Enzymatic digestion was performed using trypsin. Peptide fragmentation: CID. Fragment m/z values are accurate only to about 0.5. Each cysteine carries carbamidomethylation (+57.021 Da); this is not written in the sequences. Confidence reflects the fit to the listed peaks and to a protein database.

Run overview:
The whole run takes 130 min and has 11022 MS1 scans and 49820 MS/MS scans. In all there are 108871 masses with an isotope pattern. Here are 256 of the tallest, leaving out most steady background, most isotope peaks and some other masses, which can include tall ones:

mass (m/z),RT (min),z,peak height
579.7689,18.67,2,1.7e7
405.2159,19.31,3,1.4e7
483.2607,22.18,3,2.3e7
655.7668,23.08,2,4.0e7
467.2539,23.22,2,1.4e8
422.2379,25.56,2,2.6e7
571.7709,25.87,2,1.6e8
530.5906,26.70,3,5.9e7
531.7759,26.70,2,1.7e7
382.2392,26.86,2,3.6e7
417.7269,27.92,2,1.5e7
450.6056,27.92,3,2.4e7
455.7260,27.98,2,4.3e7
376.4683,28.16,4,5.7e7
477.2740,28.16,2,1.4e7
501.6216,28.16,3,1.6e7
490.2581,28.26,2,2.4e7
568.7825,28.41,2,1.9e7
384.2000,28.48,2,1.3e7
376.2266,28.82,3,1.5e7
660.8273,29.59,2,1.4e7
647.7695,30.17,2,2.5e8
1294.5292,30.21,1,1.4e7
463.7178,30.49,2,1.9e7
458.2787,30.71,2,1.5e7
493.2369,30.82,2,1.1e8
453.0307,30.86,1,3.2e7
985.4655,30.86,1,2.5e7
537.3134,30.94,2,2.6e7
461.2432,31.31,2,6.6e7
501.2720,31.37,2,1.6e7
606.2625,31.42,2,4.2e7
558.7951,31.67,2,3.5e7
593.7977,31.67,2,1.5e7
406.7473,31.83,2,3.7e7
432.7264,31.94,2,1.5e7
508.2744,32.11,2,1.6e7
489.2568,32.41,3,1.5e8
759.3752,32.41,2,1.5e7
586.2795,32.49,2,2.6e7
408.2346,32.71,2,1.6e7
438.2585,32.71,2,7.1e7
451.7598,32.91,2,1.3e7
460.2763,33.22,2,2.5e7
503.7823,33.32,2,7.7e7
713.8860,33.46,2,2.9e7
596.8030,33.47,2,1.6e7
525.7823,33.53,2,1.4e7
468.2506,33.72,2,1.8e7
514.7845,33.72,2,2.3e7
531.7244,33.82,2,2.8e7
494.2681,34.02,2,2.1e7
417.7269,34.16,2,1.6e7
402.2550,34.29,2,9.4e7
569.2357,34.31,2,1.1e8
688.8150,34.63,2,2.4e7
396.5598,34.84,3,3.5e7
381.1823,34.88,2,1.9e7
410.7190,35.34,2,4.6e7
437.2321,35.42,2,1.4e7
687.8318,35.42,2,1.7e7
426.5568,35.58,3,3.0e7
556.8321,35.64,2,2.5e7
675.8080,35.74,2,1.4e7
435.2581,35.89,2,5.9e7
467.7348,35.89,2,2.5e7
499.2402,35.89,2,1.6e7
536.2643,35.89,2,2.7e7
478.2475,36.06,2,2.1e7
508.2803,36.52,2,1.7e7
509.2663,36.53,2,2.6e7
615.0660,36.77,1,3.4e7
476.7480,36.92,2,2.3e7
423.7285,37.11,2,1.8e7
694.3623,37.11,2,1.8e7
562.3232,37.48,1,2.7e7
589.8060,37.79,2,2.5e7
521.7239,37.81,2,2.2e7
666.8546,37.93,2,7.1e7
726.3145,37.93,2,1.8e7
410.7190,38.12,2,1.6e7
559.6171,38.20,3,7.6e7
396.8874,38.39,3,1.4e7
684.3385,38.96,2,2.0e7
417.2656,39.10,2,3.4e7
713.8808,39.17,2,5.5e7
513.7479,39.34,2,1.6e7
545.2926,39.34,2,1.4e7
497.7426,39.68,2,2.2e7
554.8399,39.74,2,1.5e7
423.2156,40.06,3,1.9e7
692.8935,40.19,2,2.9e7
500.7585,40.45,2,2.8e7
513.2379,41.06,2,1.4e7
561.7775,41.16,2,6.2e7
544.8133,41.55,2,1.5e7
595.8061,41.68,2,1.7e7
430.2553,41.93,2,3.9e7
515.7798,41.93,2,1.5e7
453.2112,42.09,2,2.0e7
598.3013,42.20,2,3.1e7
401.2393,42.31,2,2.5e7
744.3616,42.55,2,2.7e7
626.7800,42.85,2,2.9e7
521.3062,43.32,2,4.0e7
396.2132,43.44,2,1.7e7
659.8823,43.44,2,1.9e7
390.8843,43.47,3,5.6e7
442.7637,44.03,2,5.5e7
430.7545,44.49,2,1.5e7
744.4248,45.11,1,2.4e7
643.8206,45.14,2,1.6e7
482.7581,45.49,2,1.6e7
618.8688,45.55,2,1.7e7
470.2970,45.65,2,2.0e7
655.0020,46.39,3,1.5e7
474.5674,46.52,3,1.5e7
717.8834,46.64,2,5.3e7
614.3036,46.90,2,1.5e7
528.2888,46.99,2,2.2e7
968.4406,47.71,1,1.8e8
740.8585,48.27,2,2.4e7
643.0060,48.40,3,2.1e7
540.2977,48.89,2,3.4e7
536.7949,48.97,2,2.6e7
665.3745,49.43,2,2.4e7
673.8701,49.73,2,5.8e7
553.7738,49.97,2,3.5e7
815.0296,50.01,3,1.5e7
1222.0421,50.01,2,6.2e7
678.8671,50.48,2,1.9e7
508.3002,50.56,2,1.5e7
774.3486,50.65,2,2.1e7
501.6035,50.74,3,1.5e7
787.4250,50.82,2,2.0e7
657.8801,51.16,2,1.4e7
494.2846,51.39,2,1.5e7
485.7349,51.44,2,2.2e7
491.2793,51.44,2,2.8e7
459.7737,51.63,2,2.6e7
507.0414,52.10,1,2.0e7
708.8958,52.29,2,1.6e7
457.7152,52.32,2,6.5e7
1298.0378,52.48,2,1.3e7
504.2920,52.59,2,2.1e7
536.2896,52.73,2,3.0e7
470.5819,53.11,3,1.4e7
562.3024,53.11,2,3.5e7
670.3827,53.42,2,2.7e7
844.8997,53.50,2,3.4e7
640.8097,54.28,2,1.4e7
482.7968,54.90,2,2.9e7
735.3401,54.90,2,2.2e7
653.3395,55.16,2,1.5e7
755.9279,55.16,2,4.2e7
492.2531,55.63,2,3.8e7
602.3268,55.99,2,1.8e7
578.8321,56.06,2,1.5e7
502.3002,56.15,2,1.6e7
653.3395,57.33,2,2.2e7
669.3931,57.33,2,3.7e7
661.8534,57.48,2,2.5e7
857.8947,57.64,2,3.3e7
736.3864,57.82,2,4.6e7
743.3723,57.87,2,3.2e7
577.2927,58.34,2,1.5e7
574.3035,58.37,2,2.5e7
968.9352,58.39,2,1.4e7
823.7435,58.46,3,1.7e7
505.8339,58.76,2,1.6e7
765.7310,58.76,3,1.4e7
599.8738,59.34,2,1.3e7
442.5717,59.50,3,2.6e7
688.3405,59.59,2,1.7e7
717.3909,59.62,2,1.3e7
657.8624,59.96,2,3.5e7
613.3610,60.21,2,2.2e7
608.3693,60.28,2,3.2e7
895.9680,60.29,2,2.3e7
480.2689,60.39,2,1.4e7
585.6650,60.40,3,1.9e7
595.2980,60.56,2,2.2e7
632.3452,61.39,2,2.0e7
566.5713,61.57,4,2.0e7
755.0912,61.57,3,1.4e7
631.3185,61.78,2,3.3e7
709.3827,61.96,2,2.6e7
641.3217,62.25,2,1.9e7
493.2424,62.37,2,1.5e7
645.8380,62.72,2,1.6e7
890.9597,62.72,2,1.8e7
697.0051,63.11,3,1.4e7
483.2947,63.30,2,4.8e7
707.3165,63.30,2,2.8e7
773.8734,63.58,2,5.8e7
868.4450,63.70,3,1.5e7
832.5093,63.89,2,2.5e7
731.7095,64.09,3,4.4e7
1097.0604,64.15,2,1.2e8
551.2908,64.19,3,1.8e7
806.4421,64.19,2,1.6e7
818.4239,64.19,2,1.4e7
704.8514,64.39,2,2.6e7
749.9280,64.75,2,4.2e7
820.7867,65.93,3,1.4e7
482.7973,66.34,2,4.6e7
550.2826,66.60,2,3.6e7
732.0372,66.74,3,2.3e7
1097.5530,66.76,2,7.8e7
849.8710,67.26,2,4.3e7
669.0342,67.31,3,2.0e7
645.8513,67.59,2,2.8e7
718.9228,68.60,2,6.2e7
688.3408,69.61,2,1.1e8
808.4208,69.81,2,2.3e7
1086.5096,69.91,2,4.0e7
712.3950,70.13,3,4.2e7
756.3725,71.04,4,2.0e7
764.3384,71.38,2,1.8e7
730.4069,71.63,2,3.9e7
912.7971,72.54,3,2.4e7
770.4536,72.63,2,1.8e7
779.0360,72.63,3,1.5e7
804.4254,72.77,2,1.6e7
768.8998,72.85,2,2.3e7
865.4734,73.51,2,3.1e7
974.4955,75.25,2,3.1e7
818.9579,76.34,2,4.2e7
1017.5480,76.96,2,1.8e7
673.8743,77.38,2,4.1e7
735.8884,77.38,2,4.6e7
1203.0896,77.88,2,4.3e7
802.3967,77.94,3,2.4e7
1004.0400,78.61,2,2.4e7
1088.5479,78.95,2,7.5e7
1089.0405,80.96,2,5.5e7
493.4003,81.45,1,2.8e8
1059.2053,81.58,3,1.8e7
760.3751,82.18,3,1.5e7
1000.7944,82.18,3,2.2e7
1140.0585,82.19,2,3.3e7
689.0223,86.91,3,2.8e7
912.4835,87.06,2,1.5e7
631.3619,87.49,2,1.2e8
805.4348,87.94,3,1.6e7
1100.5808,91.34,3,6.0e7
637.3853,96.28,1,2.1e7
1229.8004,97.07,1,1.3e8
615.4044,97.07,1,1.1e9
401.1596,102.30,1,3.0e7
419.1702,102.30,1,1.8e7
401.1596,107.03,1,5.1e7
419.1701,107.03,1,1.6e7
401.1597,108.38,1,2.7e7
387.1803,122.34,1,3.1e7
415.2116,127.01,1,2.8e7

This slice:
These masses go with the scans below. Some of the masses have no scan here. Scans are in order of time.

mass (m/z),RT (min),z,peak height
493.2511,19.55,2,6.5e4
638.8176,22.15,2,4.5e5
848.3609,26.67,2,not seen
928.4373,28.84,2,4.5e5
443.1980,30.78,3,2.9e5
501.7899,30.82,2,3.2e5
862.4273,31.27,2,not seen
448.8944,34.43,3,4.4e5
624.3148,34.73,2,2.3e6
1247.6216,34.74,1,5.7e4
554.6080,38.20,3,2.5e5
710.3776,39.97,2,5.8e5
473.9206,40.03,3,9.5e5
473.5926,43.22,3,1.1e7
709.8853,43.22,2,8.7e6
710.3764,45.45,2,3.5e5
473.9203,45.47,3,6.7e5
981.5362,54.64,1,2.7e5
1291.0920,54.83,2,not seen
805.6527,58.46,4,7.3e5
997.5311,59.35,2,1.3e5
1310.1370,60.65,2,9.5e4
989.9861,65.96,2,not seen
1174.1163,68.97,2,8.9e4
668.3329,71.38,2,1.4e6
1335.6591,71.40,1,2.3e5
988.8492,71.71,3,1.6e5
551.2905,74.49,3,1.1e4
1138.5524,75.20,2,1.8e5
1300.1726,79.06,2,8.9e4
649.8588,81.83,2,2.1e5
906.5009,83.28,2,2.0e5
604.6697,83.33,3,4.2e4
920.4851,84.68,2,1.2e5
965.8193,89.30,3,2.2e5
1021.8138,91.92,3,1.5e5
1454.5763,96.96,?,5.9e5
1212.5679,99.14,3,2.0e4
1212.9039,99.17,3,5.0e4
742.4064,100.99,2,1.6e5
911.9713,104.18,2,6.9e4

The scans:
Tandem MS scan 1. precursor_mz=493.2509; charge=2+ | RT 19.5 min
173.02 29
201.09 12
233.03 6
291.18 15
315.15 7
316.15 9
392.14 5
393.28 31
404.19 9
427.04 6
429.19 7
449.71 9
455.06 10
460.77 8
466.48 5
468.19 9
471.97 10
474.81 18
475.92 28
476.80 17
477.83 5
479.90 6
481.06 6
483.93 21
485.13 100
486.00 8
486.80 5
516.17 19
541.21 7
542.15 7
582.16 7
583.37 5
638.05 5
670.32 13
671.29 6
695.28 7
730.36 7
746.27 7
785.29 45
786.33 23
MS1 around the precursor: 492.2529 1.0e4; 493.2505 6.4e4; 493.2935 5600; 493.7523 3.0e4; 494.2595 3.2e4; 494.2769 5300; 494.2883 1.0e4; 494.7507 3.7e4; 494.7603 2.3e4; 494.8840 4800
Identified fragments: y3+ 291.18, y4+ 404.19, y5+ 541.21, y6+ 670.32, y7+ 785.29, y7++ 393.28, y8++ 449.71, b2+ 201.09, b3+ 316.15, b5+ 582.16, b6+ 695.28, b4-H2O+ 427.04, a2+ 173.02, parent-NH3++ 485.13, y6+ isotope 671.29, y7+ isotope 786.33
Matches:
1. SLDEHLSGK, near certain, 99%

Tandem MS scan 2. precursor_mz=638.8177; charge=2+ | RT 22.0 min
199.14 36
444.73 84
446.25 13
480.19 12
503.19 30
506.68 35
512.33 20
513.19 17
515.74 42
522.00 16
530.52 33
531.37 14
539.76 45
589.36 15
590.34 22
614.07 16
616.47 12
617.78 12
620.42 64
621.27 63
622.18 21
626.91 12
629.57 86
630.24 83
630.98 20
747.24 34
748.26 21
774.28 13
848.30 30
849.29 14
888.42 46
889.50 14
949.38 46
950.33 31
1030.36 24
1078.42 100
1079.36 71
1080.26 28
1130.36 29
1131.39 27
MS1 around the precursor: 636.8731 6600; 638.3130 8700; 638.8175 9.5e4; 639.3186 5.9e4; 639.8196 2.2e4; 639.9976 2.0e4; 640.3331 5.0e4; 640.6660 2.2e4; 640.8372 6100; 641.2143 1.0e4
Identified fragments: y4+ 446.25, y5+ 503.19, y7+ 747.24, y8+ 848.30, y9+ 949.38, y10+ 1078.42, y10++ 539.76, y11++ 589.36, b2+ 199.14, b7+ 774.28, b11+ 1130.36, b5-H2O+ 512.33, parent-H2O++ 629.57, y7+ isotope 748.26, y8+ isotope 849.29, y9+ isotope 950.33, y10+ isotope 1079.36
Matches:
1. VVETTDEGEAVK, near certain, 99%

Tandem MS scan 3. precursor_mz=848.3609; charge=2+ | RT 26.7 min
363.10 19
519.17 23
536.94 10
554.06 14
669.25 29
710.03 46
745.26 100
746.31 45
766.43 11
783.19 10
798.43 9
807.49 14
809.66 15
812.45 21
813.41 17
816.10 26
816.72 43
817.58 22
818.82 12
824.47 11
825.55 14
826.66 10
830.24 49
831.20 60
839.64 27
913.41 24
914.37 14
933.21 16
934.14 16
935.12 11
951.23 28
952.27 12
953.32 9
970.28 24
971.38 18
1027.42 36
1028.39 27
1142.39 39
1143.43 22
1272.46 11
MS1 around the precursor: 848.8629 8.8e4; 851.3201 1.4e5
Identified fragments: y3+ 363.10, y5+ 519.17, y7+ 745.26, y9+ 913.41, y10+ 970.28, y11+ 1027.42, y12+ 1142.39, y14++ 710.03, b4+ 554.06, b5+ 669.25, b7+ 783.19, b9+ 951.23, b9-H2O+ 933.21, b9-NH3+ 934.14, y7+ isotope 746.31, y9+ isotope 914.37, b9-NH3+ isotope 935.12, b9+ isotope 952.27, y10+ isotope 971.38, y11+ isotope 1028.39, y12+ isotope 1143.43
Matches:
1. YNM(+15.99)EN(+0.98)GGPAPEGVTDK, near certain, 99%

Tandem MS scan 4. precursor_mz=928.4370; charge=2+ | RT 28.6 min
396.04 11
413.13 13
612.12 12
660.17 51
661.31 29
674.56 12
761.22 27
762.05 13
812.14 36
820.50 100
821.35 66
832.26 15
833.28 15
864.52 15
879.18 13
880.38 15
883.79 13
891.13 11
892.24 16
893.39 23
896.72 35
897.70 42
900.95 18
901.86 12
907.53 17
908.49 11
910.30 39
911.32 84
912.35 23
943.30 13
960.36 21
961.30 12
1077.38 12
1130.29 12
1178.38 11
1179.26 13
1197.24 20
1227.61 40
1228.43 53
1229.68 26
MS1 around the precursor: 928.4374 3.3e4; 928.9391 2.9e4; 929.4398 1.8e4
Identified fragments: y6+ 660.17, y7+ 761.22, y8+ 832.26, y9+ 960.36, y12+ 1227.61, y16++ 820.50, y9-NH3+ 943.30, b6-NH3+ 612.12, b9-NH3+ 879.18, b11-H2O+ 1077.38, b12-H2O+ 1178.38, y6+ isotope 661.31, y7+ isotope 762.05, y9+ isotope 961.30
Matches:
1. ESPSNNPGLQATPDEATK, very likely, 90%

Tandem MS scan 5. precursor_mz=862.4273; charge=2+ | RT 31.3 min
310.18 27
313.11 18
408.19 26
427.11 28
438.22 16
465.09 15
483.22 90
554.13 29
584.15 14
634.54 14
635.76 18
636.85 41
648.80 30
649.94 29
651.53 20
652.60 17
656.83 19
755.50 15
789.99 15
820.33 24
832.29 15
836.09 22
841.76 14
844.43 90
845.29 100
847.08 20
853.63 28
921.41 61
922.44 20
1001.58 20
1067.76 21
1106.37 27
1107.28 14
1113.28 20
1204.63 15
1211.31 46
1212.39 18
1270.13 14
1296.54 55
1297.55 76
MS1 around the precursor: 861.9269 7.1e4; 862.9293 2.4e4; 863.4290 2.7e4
Identified fragments: no ion series assigned
Matches: unassigned

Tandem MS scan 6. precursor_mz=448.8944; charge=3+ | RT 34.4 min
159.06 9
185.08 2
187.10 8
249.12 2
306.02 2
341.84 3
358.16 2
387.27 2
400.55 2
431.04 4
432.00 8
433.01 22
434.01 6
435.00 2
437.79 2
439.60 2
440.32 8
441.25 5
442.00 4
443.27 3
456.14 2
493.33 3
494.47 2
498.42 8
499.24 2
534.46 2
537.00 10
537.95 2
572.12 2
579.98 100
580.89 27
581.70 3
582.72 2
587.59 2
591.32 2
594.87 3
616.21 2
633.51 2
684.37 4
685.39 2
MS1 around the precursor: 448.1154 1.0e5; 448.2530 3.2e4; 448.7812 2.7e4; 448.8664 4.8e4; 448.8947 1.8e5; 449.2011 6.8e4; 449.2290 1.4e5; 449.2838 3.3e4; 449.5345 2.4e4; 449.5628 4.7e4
Identified fragments: no ion series assigned
Matches: not identified

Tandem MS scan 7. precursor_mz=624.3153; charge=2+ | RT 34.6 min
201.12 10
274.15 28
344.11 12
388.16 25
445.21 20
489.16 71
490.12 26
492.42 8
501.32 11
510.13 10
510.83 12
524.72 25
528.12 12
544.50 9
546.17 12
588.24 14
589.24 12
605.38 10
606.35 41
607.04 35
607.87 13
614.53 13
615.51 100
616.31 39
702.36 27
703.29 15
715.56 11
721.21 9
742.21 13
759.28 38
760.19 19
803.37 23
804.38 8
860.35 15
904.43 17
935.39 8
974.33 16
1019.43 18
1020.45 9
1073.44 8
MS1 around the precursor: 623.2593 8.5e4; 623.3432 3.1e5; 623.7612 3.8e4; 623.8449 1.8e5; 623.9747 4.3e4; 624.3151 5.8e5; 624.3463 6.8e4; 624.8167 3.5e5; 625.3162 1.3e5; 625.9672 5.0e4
Identified fragments: y2+ 274.15, y3+ 388.16, y4+ 489.16, y5+ 588.24, y6+ 702.36, y7+ 803.37, y8+ 904.43, y9+ 1019.43, y9++ 510.13, b3+ 344.11, b4+ 445.21, b5+ 546.17, b7+ 759.28, b8+ 860.35, b9+ 974.33, b10+ 1073.44, y9-H2O++ 501.32, b5-H2O+ 528.12, b7-NH3+ 742.21, a2+ 201.12, parent-H2O++ 615.51, y4+ isotope 490.12, y6+ isotope 703.29, b7+ isotope 760.19, y7+ isotope 804.38, y9+ isotope 1020.45
Matches:
1. DLDTTNVTNVR, near certain, 99%

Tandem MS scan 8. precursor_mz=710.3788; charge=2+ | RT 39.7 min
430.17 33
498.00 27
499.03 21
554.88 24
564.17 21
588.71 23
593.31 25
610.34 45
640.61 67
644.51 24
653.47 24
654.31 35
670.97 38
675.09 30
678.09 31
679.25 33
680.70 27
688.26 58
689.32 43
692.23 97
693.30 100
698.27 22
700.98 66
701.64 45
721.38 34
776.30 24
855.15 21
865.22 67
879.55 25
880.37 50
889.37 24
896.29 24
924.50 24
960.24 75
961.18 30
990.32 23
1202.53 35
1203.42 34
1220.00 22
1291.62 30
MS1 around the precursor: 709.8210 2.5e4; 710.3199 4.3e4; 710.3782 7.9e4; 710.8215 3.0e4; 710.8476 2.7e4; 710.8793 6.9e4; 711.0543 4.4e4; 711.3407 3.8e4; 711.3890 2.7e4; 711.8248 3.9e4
Identified fragments: y7+ 689.32, y8+ 776.30, y9+ 889.37, y10+ 990.32, y12+ 1291.62, b3+ 430.17, b5+ 644.51, b11+ 1202.53, parent-H2O++ 700.98
Matches:
1. KWDTISTAIAN(+0.98)AK, very likely, 95%

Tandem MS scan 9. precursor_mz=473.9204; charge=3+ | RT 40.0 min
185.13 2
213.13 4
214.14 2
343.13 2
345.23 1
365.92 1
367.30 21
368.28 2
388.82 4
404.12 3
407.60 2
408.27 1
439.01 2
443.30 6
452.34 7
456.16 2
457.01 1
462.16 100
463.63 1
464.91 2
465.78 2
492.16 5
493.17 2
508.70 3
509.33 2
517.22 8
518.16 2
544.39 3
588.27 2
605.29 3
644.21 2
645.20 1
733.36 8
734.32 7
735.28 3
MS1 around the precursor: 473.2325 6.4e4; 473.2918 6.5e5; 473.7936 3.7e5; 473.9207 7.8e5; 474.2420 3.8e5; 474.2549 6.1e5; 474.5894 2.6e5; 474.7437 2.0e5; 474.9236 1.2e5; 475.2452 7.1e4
Identified fragments: y4+ 404.12, y5+ 517.22, y8++ 388.82, b5+ 644.21, b8++ 452.34, b9++ 508.70, b8-H2O++ 443.30, y5+ isotope 518.16, b5+ isotope 645.20
Matches:
1. KWDTISTAIAN(+0.98)AK, very likely, 95%

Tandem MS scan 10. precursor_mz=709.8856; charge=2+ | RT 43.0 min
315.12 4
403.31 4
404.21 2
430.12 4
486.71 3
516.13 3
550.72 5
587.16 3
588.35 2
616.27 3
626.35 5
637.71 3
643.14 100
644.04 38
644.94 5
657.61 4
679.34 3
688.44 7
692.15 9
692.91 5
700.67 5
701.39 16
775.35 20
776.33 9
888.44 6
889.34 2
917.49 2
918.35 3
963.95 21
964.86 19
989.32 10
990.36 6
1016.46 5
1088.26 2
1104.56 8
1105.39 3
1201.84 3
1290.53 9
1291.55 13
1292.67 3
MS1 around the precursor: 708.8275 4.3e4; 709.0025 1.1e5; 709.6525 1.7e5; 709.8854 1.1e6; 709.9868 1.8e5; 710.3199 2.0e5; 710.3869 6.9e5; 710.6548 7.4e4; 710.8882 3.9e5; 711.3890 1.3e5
Identified fragments: y4+ 403.31, y5+ 516.13, y6+ 587.16, y7+ 688.44, y8+ 775.35, y9+ 888.44, y10+ 989.32, y11+ 1104.56, y12+ 1290.53, b3+ 430.12, b9+ 1016.46, b5-H2O+ 626.35, a5+ 616.27, y8+ isotope 776.33, y9+ isotope 889.34, y10+ isotope 990.36, y11+ isotope 1105.39
Matches:
1. KWDTISTAIANAK, near certain, 99%

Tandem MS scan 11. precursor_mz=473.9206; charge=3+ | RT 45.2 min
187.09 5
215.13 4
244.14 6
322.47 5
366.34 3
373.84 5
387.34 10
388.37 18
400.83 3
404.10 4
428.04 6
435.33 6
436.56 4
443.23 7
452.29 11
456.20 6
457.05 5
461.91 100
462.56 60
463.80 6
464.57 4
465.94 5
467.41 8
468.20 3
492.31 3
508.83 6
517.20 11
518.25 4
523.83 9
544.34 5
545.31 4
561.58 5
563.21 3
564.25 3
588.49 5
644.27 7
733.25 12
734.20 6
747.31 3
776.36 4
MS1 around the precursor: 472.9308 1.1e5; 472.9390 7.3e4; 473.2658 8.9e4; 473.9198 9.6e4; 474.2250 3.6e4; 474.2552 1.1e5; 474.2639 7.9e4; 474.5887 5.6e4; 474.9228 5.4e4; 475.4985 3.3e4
The same precursor as scan 9, but 5 min later. The peaks in common include that scan's b5+, b8++, b9++, y4+, y5+ and y8++.
Identified fragments: y4+ 404.10, y5+ 517.20, y8+ 776.36, y8++ 388.37, b5+ 644.27, b6++ 366.34, b8++ 452.29, b9++ 508.83, y5+ isotope 518.25
Matches:
1. KWDTISTAIAN(+0.98)AK, very likely, 90%

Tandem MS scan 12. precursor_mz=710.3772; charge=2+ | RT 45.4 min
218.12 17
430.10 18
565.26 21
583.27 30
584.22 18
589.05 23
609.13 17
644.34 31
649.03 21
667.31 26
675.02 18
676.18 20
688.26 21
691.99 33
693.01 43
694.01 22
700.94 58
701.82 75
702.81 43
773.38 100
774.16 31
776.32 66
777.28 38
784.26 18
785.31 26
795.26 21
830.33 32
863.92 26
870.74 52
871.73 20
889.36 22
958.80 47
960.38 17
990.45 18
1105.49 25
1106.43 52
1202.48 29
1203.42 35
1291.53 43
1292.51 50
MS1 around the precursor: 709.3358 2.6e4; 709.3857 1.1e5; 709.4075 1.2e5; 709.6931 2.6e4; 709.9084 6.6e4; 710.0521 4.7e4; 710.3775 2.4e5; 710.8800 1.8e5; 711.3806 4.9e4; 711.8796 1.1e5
Same precursor as scan 8, but 6 min later. Recurring here: that scan's b3+, b5+, b11+, y8+, y9+, y10+ and y12+.
Identified fragments: y2+ 218.12, y8+ 776.32, y9+ 889.36, y10+ 990.45, y11+ 1105.49, y12+ 1291.53, b3+ 430.10, b5+ 644.34, b11+ 1202.48, parent-H2O++ 700.94, y8+ isotope 777.28
Matches:
1. KWDTISTAIAN(+0.98)AK, very likely, 90%

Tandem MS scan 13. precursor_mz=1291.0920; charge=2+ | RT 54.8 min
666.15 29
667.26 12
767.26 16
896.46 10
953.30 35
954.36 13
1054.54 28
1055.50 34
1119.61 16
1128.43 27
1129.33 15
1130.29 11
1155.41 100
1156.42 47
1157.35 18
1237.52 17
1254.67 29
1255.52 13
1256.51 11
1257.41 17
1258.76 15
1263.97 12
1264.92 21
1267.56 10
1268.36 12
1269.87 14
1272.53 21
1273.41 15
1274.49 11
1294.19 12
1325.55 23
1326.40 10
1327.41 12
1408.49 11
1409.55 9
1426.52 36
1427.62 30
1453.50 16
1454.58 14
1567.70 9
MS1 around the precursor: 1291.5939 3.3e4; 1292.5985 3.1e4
Identified fragments: y6+ 666.15, y7+ 767.26, y8+ 896.46, y9+ 953.30, y10+ 1054.54, y11+ 1155.41, y12+ 1254.67, y13+ 1325.55, y14+ 1453.50, y21++ 1119.61, b10+ 1128.43, b12+ 1327.41, b13+ 1426.52, y12-NH3+ 1237.52, b13-H2O+ 1408.49, y6+ isotope 667.26, y9+ isotope 954.36, b10+ isotope 1129.33, y11+ isotope 1156.42, y12+ isotope 1255.52, y13+ isotope 1326.40, b13-H2O+ isotope 1409.55, b13+ isotope 1427.62, y14+ isotope 1454.58
Matches:
1. DLDEPEDSNIQAVTTGETPYTSAK, very likely, 90%

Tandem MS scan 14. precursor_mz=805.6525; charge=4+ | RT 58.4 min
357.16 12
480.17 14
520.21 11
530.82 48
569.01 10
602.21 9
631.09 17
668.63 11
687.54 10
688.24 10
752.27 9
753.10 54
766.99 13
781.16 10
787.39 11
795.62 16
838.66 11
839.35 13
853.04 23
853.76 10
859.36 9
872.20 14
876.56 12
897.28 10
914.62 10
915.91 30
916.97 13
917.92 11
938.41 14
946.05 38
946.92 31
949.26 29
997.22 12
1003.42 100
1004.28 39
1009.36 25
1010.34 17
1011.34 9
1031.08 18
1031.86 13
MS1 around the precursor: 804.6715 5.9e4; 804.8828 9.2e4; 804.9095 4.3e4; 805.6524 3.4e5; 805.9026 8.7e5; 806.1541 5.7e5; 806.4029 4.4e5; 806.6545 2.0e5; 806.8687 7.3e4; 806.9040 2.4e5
Identified fragments: y4+ 480.17, y7+ 859.36, y13++ 766.99, y14++ 795.62, y14+++ 530.82, y15++ 853.04, y17++ 946.05, y17+++ 631.09, y19++ 1031.08, y23+++ 838.66, y24+++ 872.20, y25+++ 915.91, y27+++ 1003.42
Matches:
1. VIYVMTHDSIGLGEDGPTHQPIEHLASFR, toss-up, 50%
2. VIYVMTHDSIGLGEDGPTHQPIEHIASFR, toss-up, 50%
Mass alone cannot separate the I and L versions.

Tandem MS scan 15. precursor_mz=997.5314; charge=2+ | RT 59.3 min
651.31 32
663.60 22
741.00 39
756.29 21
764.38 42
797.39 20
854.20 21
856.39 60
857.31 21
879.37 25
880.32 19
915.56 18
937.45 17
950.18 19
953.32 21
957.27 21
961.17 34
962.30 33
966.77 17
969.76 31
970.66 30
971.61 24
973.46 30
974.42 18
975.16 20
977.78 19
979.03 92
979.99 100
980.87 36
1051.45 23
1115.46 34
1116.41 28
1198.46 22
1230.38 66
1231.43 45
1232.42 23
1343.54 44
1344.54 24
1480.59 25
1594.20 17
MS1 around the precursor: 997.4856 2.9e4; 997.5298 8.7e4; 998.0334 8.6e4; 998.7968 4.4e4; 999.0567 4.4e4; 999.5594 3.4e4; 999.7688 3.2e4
Identified fragments: y8+ 856.39, y9+ 957.27, y11+ 1115.46, y12+ 1230.38, y13+ 1343.54, y14+ 1480.59, y14++ 741.00, y15++ 797.39, y16++ 854.20, b6+ 651.31, b7+ 764.38, b8+ 879.37, y8+ isotope 857.31, y11+ isotope 1116.41, y12+ isotope 1231.43, y13+ isotope 1344.54
Matches:
1. SSLLLHIDGTTPVAEDIGR, very likely, 90%

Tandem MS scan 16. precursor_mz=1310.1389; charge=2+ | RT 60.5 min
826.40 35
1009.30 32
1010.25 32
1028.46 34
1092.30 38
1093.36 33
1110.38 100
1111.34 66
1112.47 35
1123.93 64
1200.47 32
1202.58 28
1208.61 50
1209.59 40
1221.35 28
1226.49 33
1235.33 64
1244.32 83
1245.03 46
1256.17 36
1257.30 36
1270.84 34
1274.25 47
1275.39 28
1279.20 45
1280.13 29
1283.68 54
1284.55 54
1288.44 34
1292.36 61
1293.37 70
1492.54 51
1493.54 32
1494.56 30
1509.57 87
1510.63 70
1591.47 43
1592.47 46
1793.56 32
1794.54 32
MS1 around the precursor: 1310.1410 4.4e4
Identified fragments: y9+ 826.40, y11+ 1028.46, y16+ 1509.57, b9+ 1009.30, b10+ 1110.38, b14+ 1492.54, b15+ 1591.47, b17+ 1793.56, b10-H2O+ 1092.30, b10-H2O+ isotope 1093.36, b10+ isotope 1111.34, b14+ isotope 1493.54, y16+ isotope 1510.63, b15+ isotope 1592.47, b17+ isotope 1794.54
Matches:
1. TPGHPENFETPGVEVTTGPLGQGIAN, very likely, 90%

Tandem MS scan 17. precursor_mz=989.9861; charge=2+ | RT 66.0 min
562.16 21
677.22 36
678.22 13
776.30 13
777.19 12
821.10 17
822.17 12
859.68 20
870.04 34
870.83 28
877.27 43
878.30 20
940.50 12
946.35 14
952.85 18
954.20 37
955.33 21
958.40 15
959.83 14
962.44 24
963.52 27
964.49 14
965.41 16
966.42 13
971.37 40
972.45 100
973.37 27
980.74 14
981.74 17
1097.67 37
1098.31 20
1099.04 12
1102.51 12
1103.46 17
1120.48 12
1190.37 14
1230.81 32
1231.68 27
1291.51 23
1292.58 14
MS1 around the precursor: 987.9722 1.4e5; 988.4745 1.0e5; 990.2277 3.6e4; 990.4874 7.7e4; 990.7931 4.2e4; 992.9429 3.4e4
Identified fragments: y6+ 562.16, y7+ 677.22, y8+ 776.30, y9+ 877.27, y11+ 1103.46, y12+ 1190.37, y13+ 1291.51, b10+ 1102.51, b9-H2O+ 971.37, parent-H2O++ 980.74, y7+ isotope 678.22, y9+ isotope 878.30, y13+ isotope 1292.58
Matches:
1. QMAEEVTSILTVDGVSGDK, very likely, 90%

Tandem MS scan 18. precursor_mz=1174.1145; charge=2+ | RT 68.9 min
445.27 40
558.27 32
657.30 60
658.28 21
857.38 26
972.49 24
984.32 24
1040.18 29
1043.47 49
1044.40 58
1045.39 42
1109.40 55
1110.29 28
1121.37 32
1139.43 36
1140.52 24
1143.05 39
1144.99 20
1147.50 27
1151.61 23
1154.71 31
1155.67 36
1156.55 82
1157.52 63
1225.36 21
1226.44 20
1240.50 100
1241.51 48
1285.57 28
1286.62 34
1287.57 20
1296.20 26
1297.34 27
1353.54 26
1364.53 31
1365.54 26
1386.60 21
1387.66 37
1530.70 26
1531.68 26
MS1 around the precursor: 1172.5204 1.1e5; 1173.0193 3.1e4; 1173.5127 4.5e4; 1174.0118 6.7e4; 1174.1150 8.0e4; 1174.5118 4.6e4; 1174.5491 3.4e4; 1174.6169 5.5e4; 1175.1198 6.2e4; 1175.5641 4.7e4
Identified fragments: y5+ 445.27, y6+ 558.27, y7+ 657.30, y9+ 857.38, y10+ 972.49, y11+ 1043.47, y13+ 1285.57, y14+ 1386.60, y16+ 1530.70, b11-H2O+ 1044.40, a12+ 1147.50, y7+ isotope 658.28, b11-H2O+ isotope 1045.39, y16+ isotope 1531.68
Matches:
1. VSSVSLEDGSTIEADTVVIGIGAK, very likely, 90%

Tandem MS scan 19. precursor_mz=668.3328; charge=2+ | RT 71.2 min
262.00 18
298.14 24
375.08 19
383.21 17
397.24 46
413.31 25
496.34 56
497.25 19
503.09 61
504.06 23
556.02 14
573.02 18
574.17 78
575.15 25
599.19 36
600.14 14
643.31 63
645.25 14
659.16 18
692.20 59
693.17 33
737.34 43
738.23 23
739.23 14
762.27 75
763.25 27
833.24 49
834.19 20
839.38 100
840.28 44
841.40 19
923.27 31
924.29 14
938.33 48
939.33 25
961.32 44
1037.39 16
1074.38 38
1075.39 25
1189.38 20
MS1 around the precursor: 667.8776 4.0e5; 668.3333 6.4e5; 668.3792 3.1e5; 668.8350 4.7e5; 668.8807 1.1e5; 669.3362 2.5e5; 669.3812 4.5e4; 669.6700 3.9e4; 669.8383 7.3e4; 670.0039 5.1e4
Identified fragments: y2+ 262.00, y3+ 375.08, y4+ 503.09, y5+ 574.17, y6+ 737.34, y7+ 923.27, b4+ 413.31, b5+ 599.19, b6+ 762.27, b7+ 833.24, b8+ 961.32, b9+ 1074.38, b10+ 1189.38, parent-H2O++ 659.16, y4+ isotope 504.06, y5+ isotope 575.15, b5+ isotope 600.14, y6+ isotope 738.23, b6+ isotope 763.25, b7+ isotope 834.19, y7+ isotope 924.29
Matches:
1. IEGIWYAQLDQ, near certain, 99%

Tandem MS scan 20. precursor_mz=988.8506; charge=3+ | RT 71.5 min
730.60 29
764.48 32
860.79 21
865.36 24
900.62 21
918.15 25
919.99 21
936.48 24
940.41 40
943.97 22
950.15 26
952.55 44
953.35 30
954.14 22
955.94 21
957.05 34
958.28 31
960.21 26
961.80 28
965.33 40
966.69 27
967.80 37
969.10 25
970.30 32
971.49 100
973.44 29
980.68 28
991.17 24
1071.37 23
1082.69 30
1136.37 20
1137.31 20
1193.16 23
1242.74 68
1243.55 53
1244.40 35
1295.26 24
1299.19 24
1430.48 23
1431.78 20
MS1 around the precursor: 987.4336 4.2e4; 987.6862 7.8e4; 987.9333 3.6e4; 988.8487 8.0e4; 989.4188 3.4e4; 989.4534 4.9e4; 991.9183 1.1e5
Identified fragments: y17++ 955.94, y18++ 991.17, y19++ 1071.37, y22++ 1242.74, y23++ 1299.19, y26+++ or b9-H2O+ 965.33
Matches:
1. AASHITLECALQTHPNITLIGEEVFAK picked at isotope +1, toss-up, 60%

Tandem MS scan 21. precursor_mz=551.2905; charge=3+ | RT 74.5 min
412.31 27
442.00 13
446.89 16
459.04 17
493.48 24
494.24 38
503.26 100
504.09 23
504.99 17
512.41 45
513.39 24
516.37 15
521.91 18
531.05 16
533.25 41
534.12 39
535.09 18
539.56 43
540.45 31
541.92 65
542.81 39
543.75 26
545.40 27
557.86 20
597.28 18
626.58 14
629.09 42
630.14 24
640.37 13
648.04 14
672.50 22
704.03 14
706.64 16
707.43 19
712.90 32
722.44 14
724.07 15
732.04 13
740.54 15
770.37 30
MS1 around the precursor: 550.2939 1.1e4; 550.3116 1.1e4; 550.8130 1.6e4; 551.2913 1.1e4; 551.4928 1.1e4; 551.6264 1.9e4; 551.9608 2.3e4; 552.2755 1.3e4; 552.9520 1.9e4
Identified fragments: no ion series assigned
Matches: unknown

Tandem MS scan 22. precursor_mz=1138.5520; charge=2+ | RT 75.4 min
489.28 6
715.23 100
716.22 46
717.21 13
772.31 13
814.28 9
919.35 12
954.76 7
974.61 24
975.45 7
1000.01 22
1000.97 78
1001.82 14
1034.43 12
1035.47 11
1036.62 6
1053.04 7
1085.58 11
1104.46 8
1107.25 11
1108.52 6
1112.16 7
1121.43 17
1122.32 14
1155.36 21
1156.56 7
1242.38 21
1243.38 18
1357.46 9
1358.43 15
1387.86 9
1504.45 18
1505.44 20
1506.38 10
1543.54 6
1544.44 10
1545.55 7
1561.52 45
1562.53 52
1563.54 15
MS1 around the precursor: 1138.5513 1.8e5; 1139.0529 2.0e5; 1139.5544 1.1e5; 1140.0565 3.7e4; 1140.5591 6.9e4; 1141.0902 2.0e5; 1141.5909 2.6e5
Identified fragments: y4+ 489.28, y6+ 715.23, y7+ 814.28, y10+ 1155.36, y11+ 1242.38, y12+ 1357.46, y13+ 1504.45, y18++ 1000.97, b7+ 772.31, b8+ 919.35, b9+ 1034.43, b10+ 1121.43, b14+ 1561.52, b14-H2O+ 1543.54, y6+ isotope 716.22, b10+ isotope 1122.32, y11+ isotope 1243.38, y13+ isotope 1505.44, b14+ isotope 1562.53
Matches:
1. IYPLDAVFDSPEDVPEDVQK, very likely, 90%

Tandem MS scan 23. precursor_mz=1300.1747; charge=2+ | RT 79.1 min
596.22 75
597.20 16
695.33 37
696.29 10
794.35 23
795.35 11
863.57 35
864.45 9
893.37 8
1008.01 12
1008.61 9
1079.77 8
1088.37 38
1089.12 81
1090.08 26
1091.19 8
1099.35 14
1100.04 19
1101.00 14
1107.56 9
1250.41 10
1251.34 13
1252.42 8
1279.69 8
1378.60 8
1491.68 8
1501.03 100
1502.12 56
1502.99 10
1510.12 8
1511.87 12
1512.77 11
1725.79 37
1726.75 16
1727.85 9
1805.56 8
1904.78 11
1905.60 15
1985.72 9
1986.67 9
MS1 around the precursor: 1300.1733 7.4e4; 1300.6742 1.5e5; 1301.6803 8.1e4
Identified fragments: y6+ 596.22, y7+ 695.33, y8+ 794.35, y9+ 893.37, y14+ 1378.60, y15+ 1491.68, b18+ 1805.56, b19+ 1904.78, b20-H2O+ 1985.72, y6+ isotope 597.20, y7+ isotope 696.29, y8+ isotope 795.35, b19+ isotope 1905.60, b20-H2O+ isotope 1986.67
Matches:
1. SFNGTSQLADSLQ(+0.98)GADLVVVPAGVPR, long shot, 20%
2. SFN(+0.98)GTSQLADSLQGADLVVVPAGVPR, long shot, 5%
The peaks do not settle the modification site.

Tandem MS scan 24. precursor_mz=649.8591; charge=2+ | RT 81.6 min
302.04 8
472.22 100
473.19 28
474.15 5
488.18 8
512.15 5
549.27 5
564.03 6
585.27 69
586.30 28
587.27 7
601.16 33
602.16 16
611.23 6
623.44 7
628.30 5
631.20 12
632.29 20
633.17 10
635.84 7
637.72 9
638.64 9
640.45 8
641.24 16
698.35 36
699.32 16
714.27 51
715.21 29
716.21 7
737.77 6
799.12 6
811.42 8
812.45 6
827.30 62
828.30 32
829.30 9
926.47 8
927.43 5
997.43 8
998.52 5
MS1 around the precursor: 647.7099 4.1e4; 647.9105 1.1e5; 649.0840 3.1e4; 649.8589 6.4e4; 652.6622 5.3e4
Identified fragments: y4+ 472.22, y5+ 585.27, y6+ 698.35, y7+ 811.42, y8+ 926.47, y9+ 997.43, b2+ 302.04, b4+ 488.18, b5+ 601.16, b6+ 714.27, b7+ 827.30, y4+ isotope 473.19, y5+ isotope 586.30, b5+ isotope 602.16, y6+ isotope 699.32, b6+ isotope 715.21, b7+ isotope 828.30, y8+ isotope 927.43, y9+ isotope 998.52
Matches:
1. DWADLIIPISR, near certain, 99%

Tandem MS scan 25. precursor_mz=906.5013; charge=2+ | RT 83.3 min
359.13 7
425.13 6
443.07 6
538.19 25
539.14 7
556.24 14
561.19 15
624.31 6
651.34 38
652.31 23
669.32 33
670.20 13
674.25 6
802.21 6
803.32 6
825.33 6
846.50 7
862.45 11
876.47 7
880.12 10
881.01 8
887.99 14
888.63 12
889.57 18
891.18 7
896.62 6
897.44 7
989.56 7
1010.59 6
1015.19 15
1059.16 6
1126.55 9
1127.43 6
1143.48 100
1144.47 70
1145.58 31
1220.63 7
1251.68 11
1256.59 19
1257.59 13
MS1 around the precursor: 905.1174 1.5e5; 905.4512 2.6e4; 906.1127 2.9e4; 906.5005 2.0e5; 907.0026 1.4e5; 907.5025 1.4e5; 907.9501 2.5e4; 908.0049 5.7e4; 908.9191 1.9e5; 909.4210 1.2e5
Identified fragments: y3+ 359.13, y5+ 561.19, y6+ 674.25, y7+ 802.21, y10+ 1143.48, y11+ 1256.59, b4+ 443.07, b5+ 556.24, b6+ 669.32, b9+ 1010.59, b11+ 1251.68, y10-NH3+ 1126.55, b4-H2O+ 425.13, b5-H2O+ 538.19, b6-H2O+ 651.34, b5-H2O+ isotope 539.14, b6+ isotope 670.20, y10-NH3+ isotope 1127.43, y10+ isotope 1144.47, y11+ isotope 1257.59
Matches:
1. TIEVLLPMLQLSDSPR, near certain, 99%

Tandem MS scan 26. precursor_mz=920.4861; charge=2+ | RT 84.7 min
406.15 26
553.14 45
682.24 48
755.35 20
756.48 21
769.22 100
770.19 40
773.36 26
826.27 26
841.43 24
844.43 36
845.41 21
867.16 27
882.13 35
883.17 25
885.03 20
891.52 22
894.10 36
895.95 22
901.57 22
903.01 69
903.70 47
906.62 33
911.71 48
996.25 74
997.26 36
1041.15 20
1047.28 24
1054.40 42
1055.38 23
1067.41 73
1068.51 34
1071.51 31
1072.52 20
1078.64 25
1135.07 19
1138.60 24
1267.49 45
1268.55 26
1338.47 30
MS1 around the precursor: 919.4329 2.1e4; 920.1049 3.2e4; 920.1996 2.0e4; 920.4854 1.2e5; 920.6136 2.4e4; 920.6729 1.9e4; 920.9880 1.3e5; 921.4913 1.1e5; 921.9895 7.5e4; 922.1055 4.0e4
Identified fragments: y4+ 406.15, y5+ 553.14, y6+ 682.24, y7+ 769.22, y8+ 882.13, y9+ 996.25, y10+ 1067.41, y12+ 1267.49, y13+ 1338.47, b7+ 773.36, b8+ 844.43, b10+ 1071.51, b7-H2O+ 755.35, parent-H2O++ 911.71, y7+ isotope 770.19, b8+ isotope 845.41, y8+ isotope 883.17, y9+ isotope 997.26, y10+ isotope 1068.51, b10+ isotope 1072.52, y12+ isotope 1268.55
Matches:
1. QFLLASLANLSEFSSGR, near certain, 99%

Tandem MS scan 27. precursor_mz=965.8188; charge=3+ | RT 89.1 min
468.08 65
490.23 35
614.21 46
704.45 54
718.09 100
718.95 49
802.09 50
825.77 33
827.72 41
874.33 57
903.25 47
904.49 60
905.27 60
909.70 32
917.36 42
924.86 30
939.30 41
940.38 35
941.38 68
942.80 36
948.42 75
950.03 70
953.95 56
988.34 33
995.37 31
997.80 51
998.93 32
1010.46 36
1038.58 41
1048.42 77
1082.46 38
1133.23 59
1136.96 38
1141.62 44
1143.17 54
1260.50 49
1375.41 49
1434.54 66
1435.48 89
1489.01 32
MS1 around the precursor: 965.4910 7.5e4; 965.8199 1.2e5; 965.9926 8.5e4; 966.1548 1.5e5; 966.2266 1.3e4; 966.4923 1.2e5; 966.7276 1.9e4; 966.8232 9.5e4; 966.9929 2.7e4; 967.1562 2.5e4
Identified fragments: y6+ 614.21, y8+ 802.09, y9+ 903.25, b11+ 1260.50, b12++ 704.45, b14++ 825.77, b20++ 1141.62, y13+ or b25++ 1375.41
Matches:
1. FETPLLHALTHFLEDDLTSTPTPGDK, toss-up, 45%
2. FETPLLHALTHFLEDDITSTPTPGDK, toss-up, 45%
Mass alone cannot separate the I and L versions.

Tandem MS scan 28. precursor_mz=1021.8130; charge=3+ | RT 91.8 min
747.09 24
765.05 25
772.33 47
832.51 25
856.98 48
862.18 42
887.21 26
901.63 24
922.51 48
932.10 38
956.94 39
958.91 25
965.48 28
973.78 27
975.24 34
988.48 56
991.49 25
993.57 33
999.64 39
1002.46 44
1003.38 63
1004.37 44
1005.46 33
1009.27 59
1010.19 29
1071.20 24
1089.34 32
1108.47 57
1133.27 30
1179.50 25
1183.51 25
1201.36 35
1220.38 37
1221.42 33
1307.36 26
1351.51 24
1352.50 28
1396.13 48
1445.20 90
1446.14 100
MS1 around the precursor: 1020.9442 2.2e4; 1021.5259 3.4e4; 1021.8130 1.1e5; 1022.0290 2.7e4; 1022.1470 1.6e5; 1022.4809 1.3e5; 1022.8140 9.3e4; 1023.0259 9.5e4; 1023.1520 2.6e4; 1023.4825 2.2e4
Identified fragments: y8+ 772.33, y10+ 1002.46, y11+ 1133.27, y12+ 1220.38, y13+ 1351.51, y18++ 932.10, y19++ 988.48, b9+ 975.24, b11+ 1201.36, b14++ 765.05, b16++ 856.98, b17++ 922.51, b20++ 1089.34, b28++ 1445.20, b18-H2O++ 956.94, b8-NH3+ or y9+ 887.21, y12+ isotope 1221.42
Matches:
1. TDLTDDENALLQQALAMSMDDPASTAAVR, very likely, 90%

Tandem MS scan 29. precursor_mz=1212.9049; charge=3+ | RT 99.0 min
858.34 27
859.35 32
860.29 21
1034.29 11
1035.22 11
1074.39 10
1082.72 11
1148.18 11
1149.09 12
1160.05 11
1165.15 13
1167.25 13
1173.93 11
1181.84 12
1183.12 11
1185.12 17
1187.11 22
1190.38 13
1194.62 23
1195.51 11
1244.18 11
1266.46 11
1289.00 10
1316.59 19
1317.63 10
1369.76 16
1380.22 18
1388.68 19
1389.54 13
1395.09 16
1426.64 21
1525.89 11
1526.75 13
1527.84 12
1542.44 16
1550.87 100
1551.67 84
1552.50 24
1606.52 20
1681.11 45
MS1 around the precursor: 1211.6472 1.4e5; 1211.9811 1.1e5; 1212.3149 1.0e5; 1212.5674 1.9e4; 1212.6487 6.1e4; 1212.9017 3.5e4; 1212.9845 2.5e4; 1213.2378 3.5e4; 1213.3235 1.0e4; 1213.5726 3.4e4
Identified fragments: y22++ 1266.46, y23++ 1316.59, y25++ 1395.09, y30++ 1681.11, y28++ or b28++ 1550.87
Matches:
1. FQMEPNTGVTFDDVAGVDEAKQDFMEVVEFLK picked at isotope +1, toss-up, 60%

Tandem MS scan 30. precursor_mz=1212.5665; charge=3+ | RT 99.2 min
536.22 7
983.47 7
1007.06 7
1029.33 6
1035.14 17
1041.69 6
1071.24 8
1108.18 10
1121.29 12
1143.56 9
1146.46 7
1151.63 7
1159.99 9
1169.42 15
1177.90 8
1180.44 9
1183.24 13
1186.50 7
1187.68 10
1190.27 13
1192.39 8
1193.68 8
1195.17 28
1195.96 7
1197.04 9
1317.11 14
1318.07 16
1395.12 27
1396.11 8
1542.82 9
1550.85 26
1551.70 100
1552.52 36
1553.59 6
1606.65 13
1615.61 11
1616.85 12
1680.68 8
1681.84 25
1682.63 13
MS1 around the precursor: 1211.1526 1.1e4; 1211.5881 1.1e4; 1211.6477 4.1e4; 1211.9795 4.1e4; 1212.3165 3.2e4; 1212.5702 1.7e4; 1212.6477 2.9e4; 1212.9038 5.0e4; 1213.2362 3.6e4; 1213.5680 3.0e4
Identified fragments: y21++ 1192.39, y23++ 1317.11, y25++ 1395.12, y30++ 1680.68, y30+++ 1121.29, y17-H2O++ 983.47, b28++ or y28++ 1550.85, y29++ or b29++ 1615.61
Matches:
1. FQMEPNTGVTFDDVAGVDEAKQDFMEVVEFLK, likely, 80%

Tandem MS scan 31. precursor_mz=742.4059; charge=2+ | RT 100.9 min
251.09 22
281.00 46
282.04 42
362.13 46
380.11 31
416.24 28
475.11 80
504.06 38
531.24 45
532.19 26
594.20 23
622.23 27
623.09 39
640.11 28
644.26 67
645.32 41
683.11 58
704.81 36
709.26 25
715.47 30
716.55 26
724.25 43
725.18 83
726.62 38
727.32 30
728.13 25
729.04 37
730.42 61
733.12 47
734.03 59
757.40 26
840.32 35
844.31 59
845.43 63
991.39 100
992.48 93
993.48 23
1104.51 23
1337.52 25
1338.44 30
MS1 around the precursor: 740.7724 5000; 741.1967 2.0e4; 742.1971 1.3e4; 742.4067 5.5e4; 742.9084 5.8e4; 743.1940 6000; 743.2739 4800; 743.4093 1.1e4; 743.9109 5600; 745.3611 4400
Identified fragments: y4+ 416.24, y5+ 531.24, y6+ 644.26, y7+ 757.40, y8+ 844.31, y9+ 991.39, y10+ 1104.51, b3+ 380.11, b5+ 640.11, b6+ 727.32, b7+ 840.32, b12+ 1337.52, y11-H2O++ 594.20, b3-H2O+ 362.13, b4-H2O+ 475.11, b5-H2O+ 622.23, b6-H2O+ 709.26, a2+ 251.09, parent-H2O++ 733.12
Matches:
1. DYTIFSLIDGLVK, near certain, 99%

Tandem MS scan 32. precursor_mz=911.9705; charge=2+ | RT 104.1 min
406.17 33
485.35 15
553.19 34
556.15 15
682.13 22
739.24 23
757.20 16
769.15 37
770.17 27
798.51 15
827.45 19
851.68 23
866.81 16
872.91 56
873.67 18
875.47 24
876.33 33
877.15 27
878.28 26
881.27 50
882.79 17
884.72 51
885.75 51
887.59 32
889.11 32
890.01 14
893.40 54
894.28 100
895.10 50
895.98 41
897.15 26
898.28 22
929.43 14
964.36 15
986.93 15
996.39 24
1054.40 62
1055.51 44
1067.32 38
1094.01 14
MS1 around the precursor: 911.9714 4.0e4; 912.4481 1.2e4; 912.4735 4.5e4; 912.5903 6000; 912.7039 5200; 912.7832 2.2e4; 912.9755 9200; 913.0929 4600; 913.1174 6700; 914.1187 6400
Compared with scan 26, this peptide measures about 17.03 Da lighter. Shared peaks include scan 26's y4+, y5+, y6+, y7+, y9+ and y10+. Moved by the same mass: that scan's b8+ to 827.45, b10+ to 1054.40.
Identified fragments: y4+ 406.17, y5+ 553.19, y6+ 682.13, y7+ 769.15, y9+ 996.39, y10+ 1067.32, b4+ 485.35, b5+ 556.15, b8+ 827.45, b10+ 1054.40, b7-NH3+ 739.24, b10+ isotope 1055.51
Matches:
1. (-17.03)-QFLLASLANLSEFSSGR, near certain, 99%

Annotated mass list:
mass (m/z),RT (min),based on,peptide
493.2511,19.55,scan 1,SLDEHLSGK
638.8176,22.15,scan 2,VVETTDEGEAVK
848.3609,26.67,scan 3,YNM(+15.99)EN(+0.98)GGPAPEGVTDK
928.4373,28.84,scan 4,ESPSNNPGLQATPDEATK
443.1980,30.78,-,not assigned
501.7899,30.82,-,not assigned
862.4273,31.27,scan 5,not assigned
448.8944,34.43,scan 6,not assigned
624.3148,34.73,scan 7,DLDTTNVTNVR
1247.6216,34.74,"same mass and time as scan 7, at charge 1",DLDTTNVTNVR
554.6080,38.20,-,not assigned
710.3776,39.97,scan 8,KWDTISTAIAN(+0.98)AK
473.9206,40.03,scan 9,KWDTISTAIAN(+0.98)AK
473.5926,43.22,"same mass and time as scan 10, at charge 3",KWDTISTAIANAK
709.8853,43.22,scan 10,KWDTISTAIANAK
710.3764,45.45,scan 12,KWDTISTAIAN(+0.98)AK
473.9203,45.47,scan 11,KWDTISTAIAN(+0.98)AK
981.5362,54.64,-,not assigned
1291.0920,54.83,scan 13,DLDEPEDSNIQAVTTGETPYTSAK
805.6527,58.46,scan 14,VIYVMTHDSIGLGEDGPTHQPIEHLASFR (I or L uncertain)
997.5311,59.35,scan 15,SSLLLHIDGTTPVAEDIGR
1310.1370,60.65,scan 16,TPGHPENFETPGVEVTTGPLGQGIAN
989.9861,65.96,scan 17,QMAEEVTSILTVDGVSGDK
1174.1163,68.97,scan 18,VSSVSLEDGSTIEADTVVIGIGAK
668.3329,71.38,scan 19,IEGIWYAQLDQ
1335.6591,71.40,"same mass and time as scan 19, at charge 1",IEGIWYAQLDQ
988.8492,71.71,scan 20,AASHITLECALQTHPNITLIGEEVFAK picked at isotope +1 (uncertain)
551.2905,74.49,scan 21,not assigned
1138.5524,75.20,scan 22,IYPLDAVFDSPEDVPEDVQK
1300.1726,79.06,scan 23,SFNGTSQLADSLQ(+0.98)GADLVVVPAGVPR (only a guess)
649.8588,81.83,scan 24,DWADLIIPISR
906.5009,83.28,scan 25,TIEVLLPMLQLSDSPR
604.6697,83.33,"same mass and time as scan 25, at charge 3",TIEVLLPMLQLSDSPR
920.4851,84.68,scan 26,QFLLASLANLSEFSSGR
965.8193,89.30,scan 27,FETPLLHALTHFLEDDLTSTPTPGDK (I or L uncertain)
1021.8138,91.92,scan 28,TDLTDDENALLQQALAMSMDDPASTAAVR
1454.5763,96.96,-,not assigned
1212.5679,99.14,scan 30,FQMEPNTGVTFDDVAGVDEAKQDFMEVVEFLK (uncertain)
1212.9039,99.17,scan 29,FQMEPNTGVTFDDVAGVDEAKQDFMEVVEFLK picked at isotope +1 (uncertain)
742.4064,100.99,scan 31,DYTIFSLIDGLVK
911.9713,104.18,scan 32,(-17.03)-QFLLASLANLSEFSSGR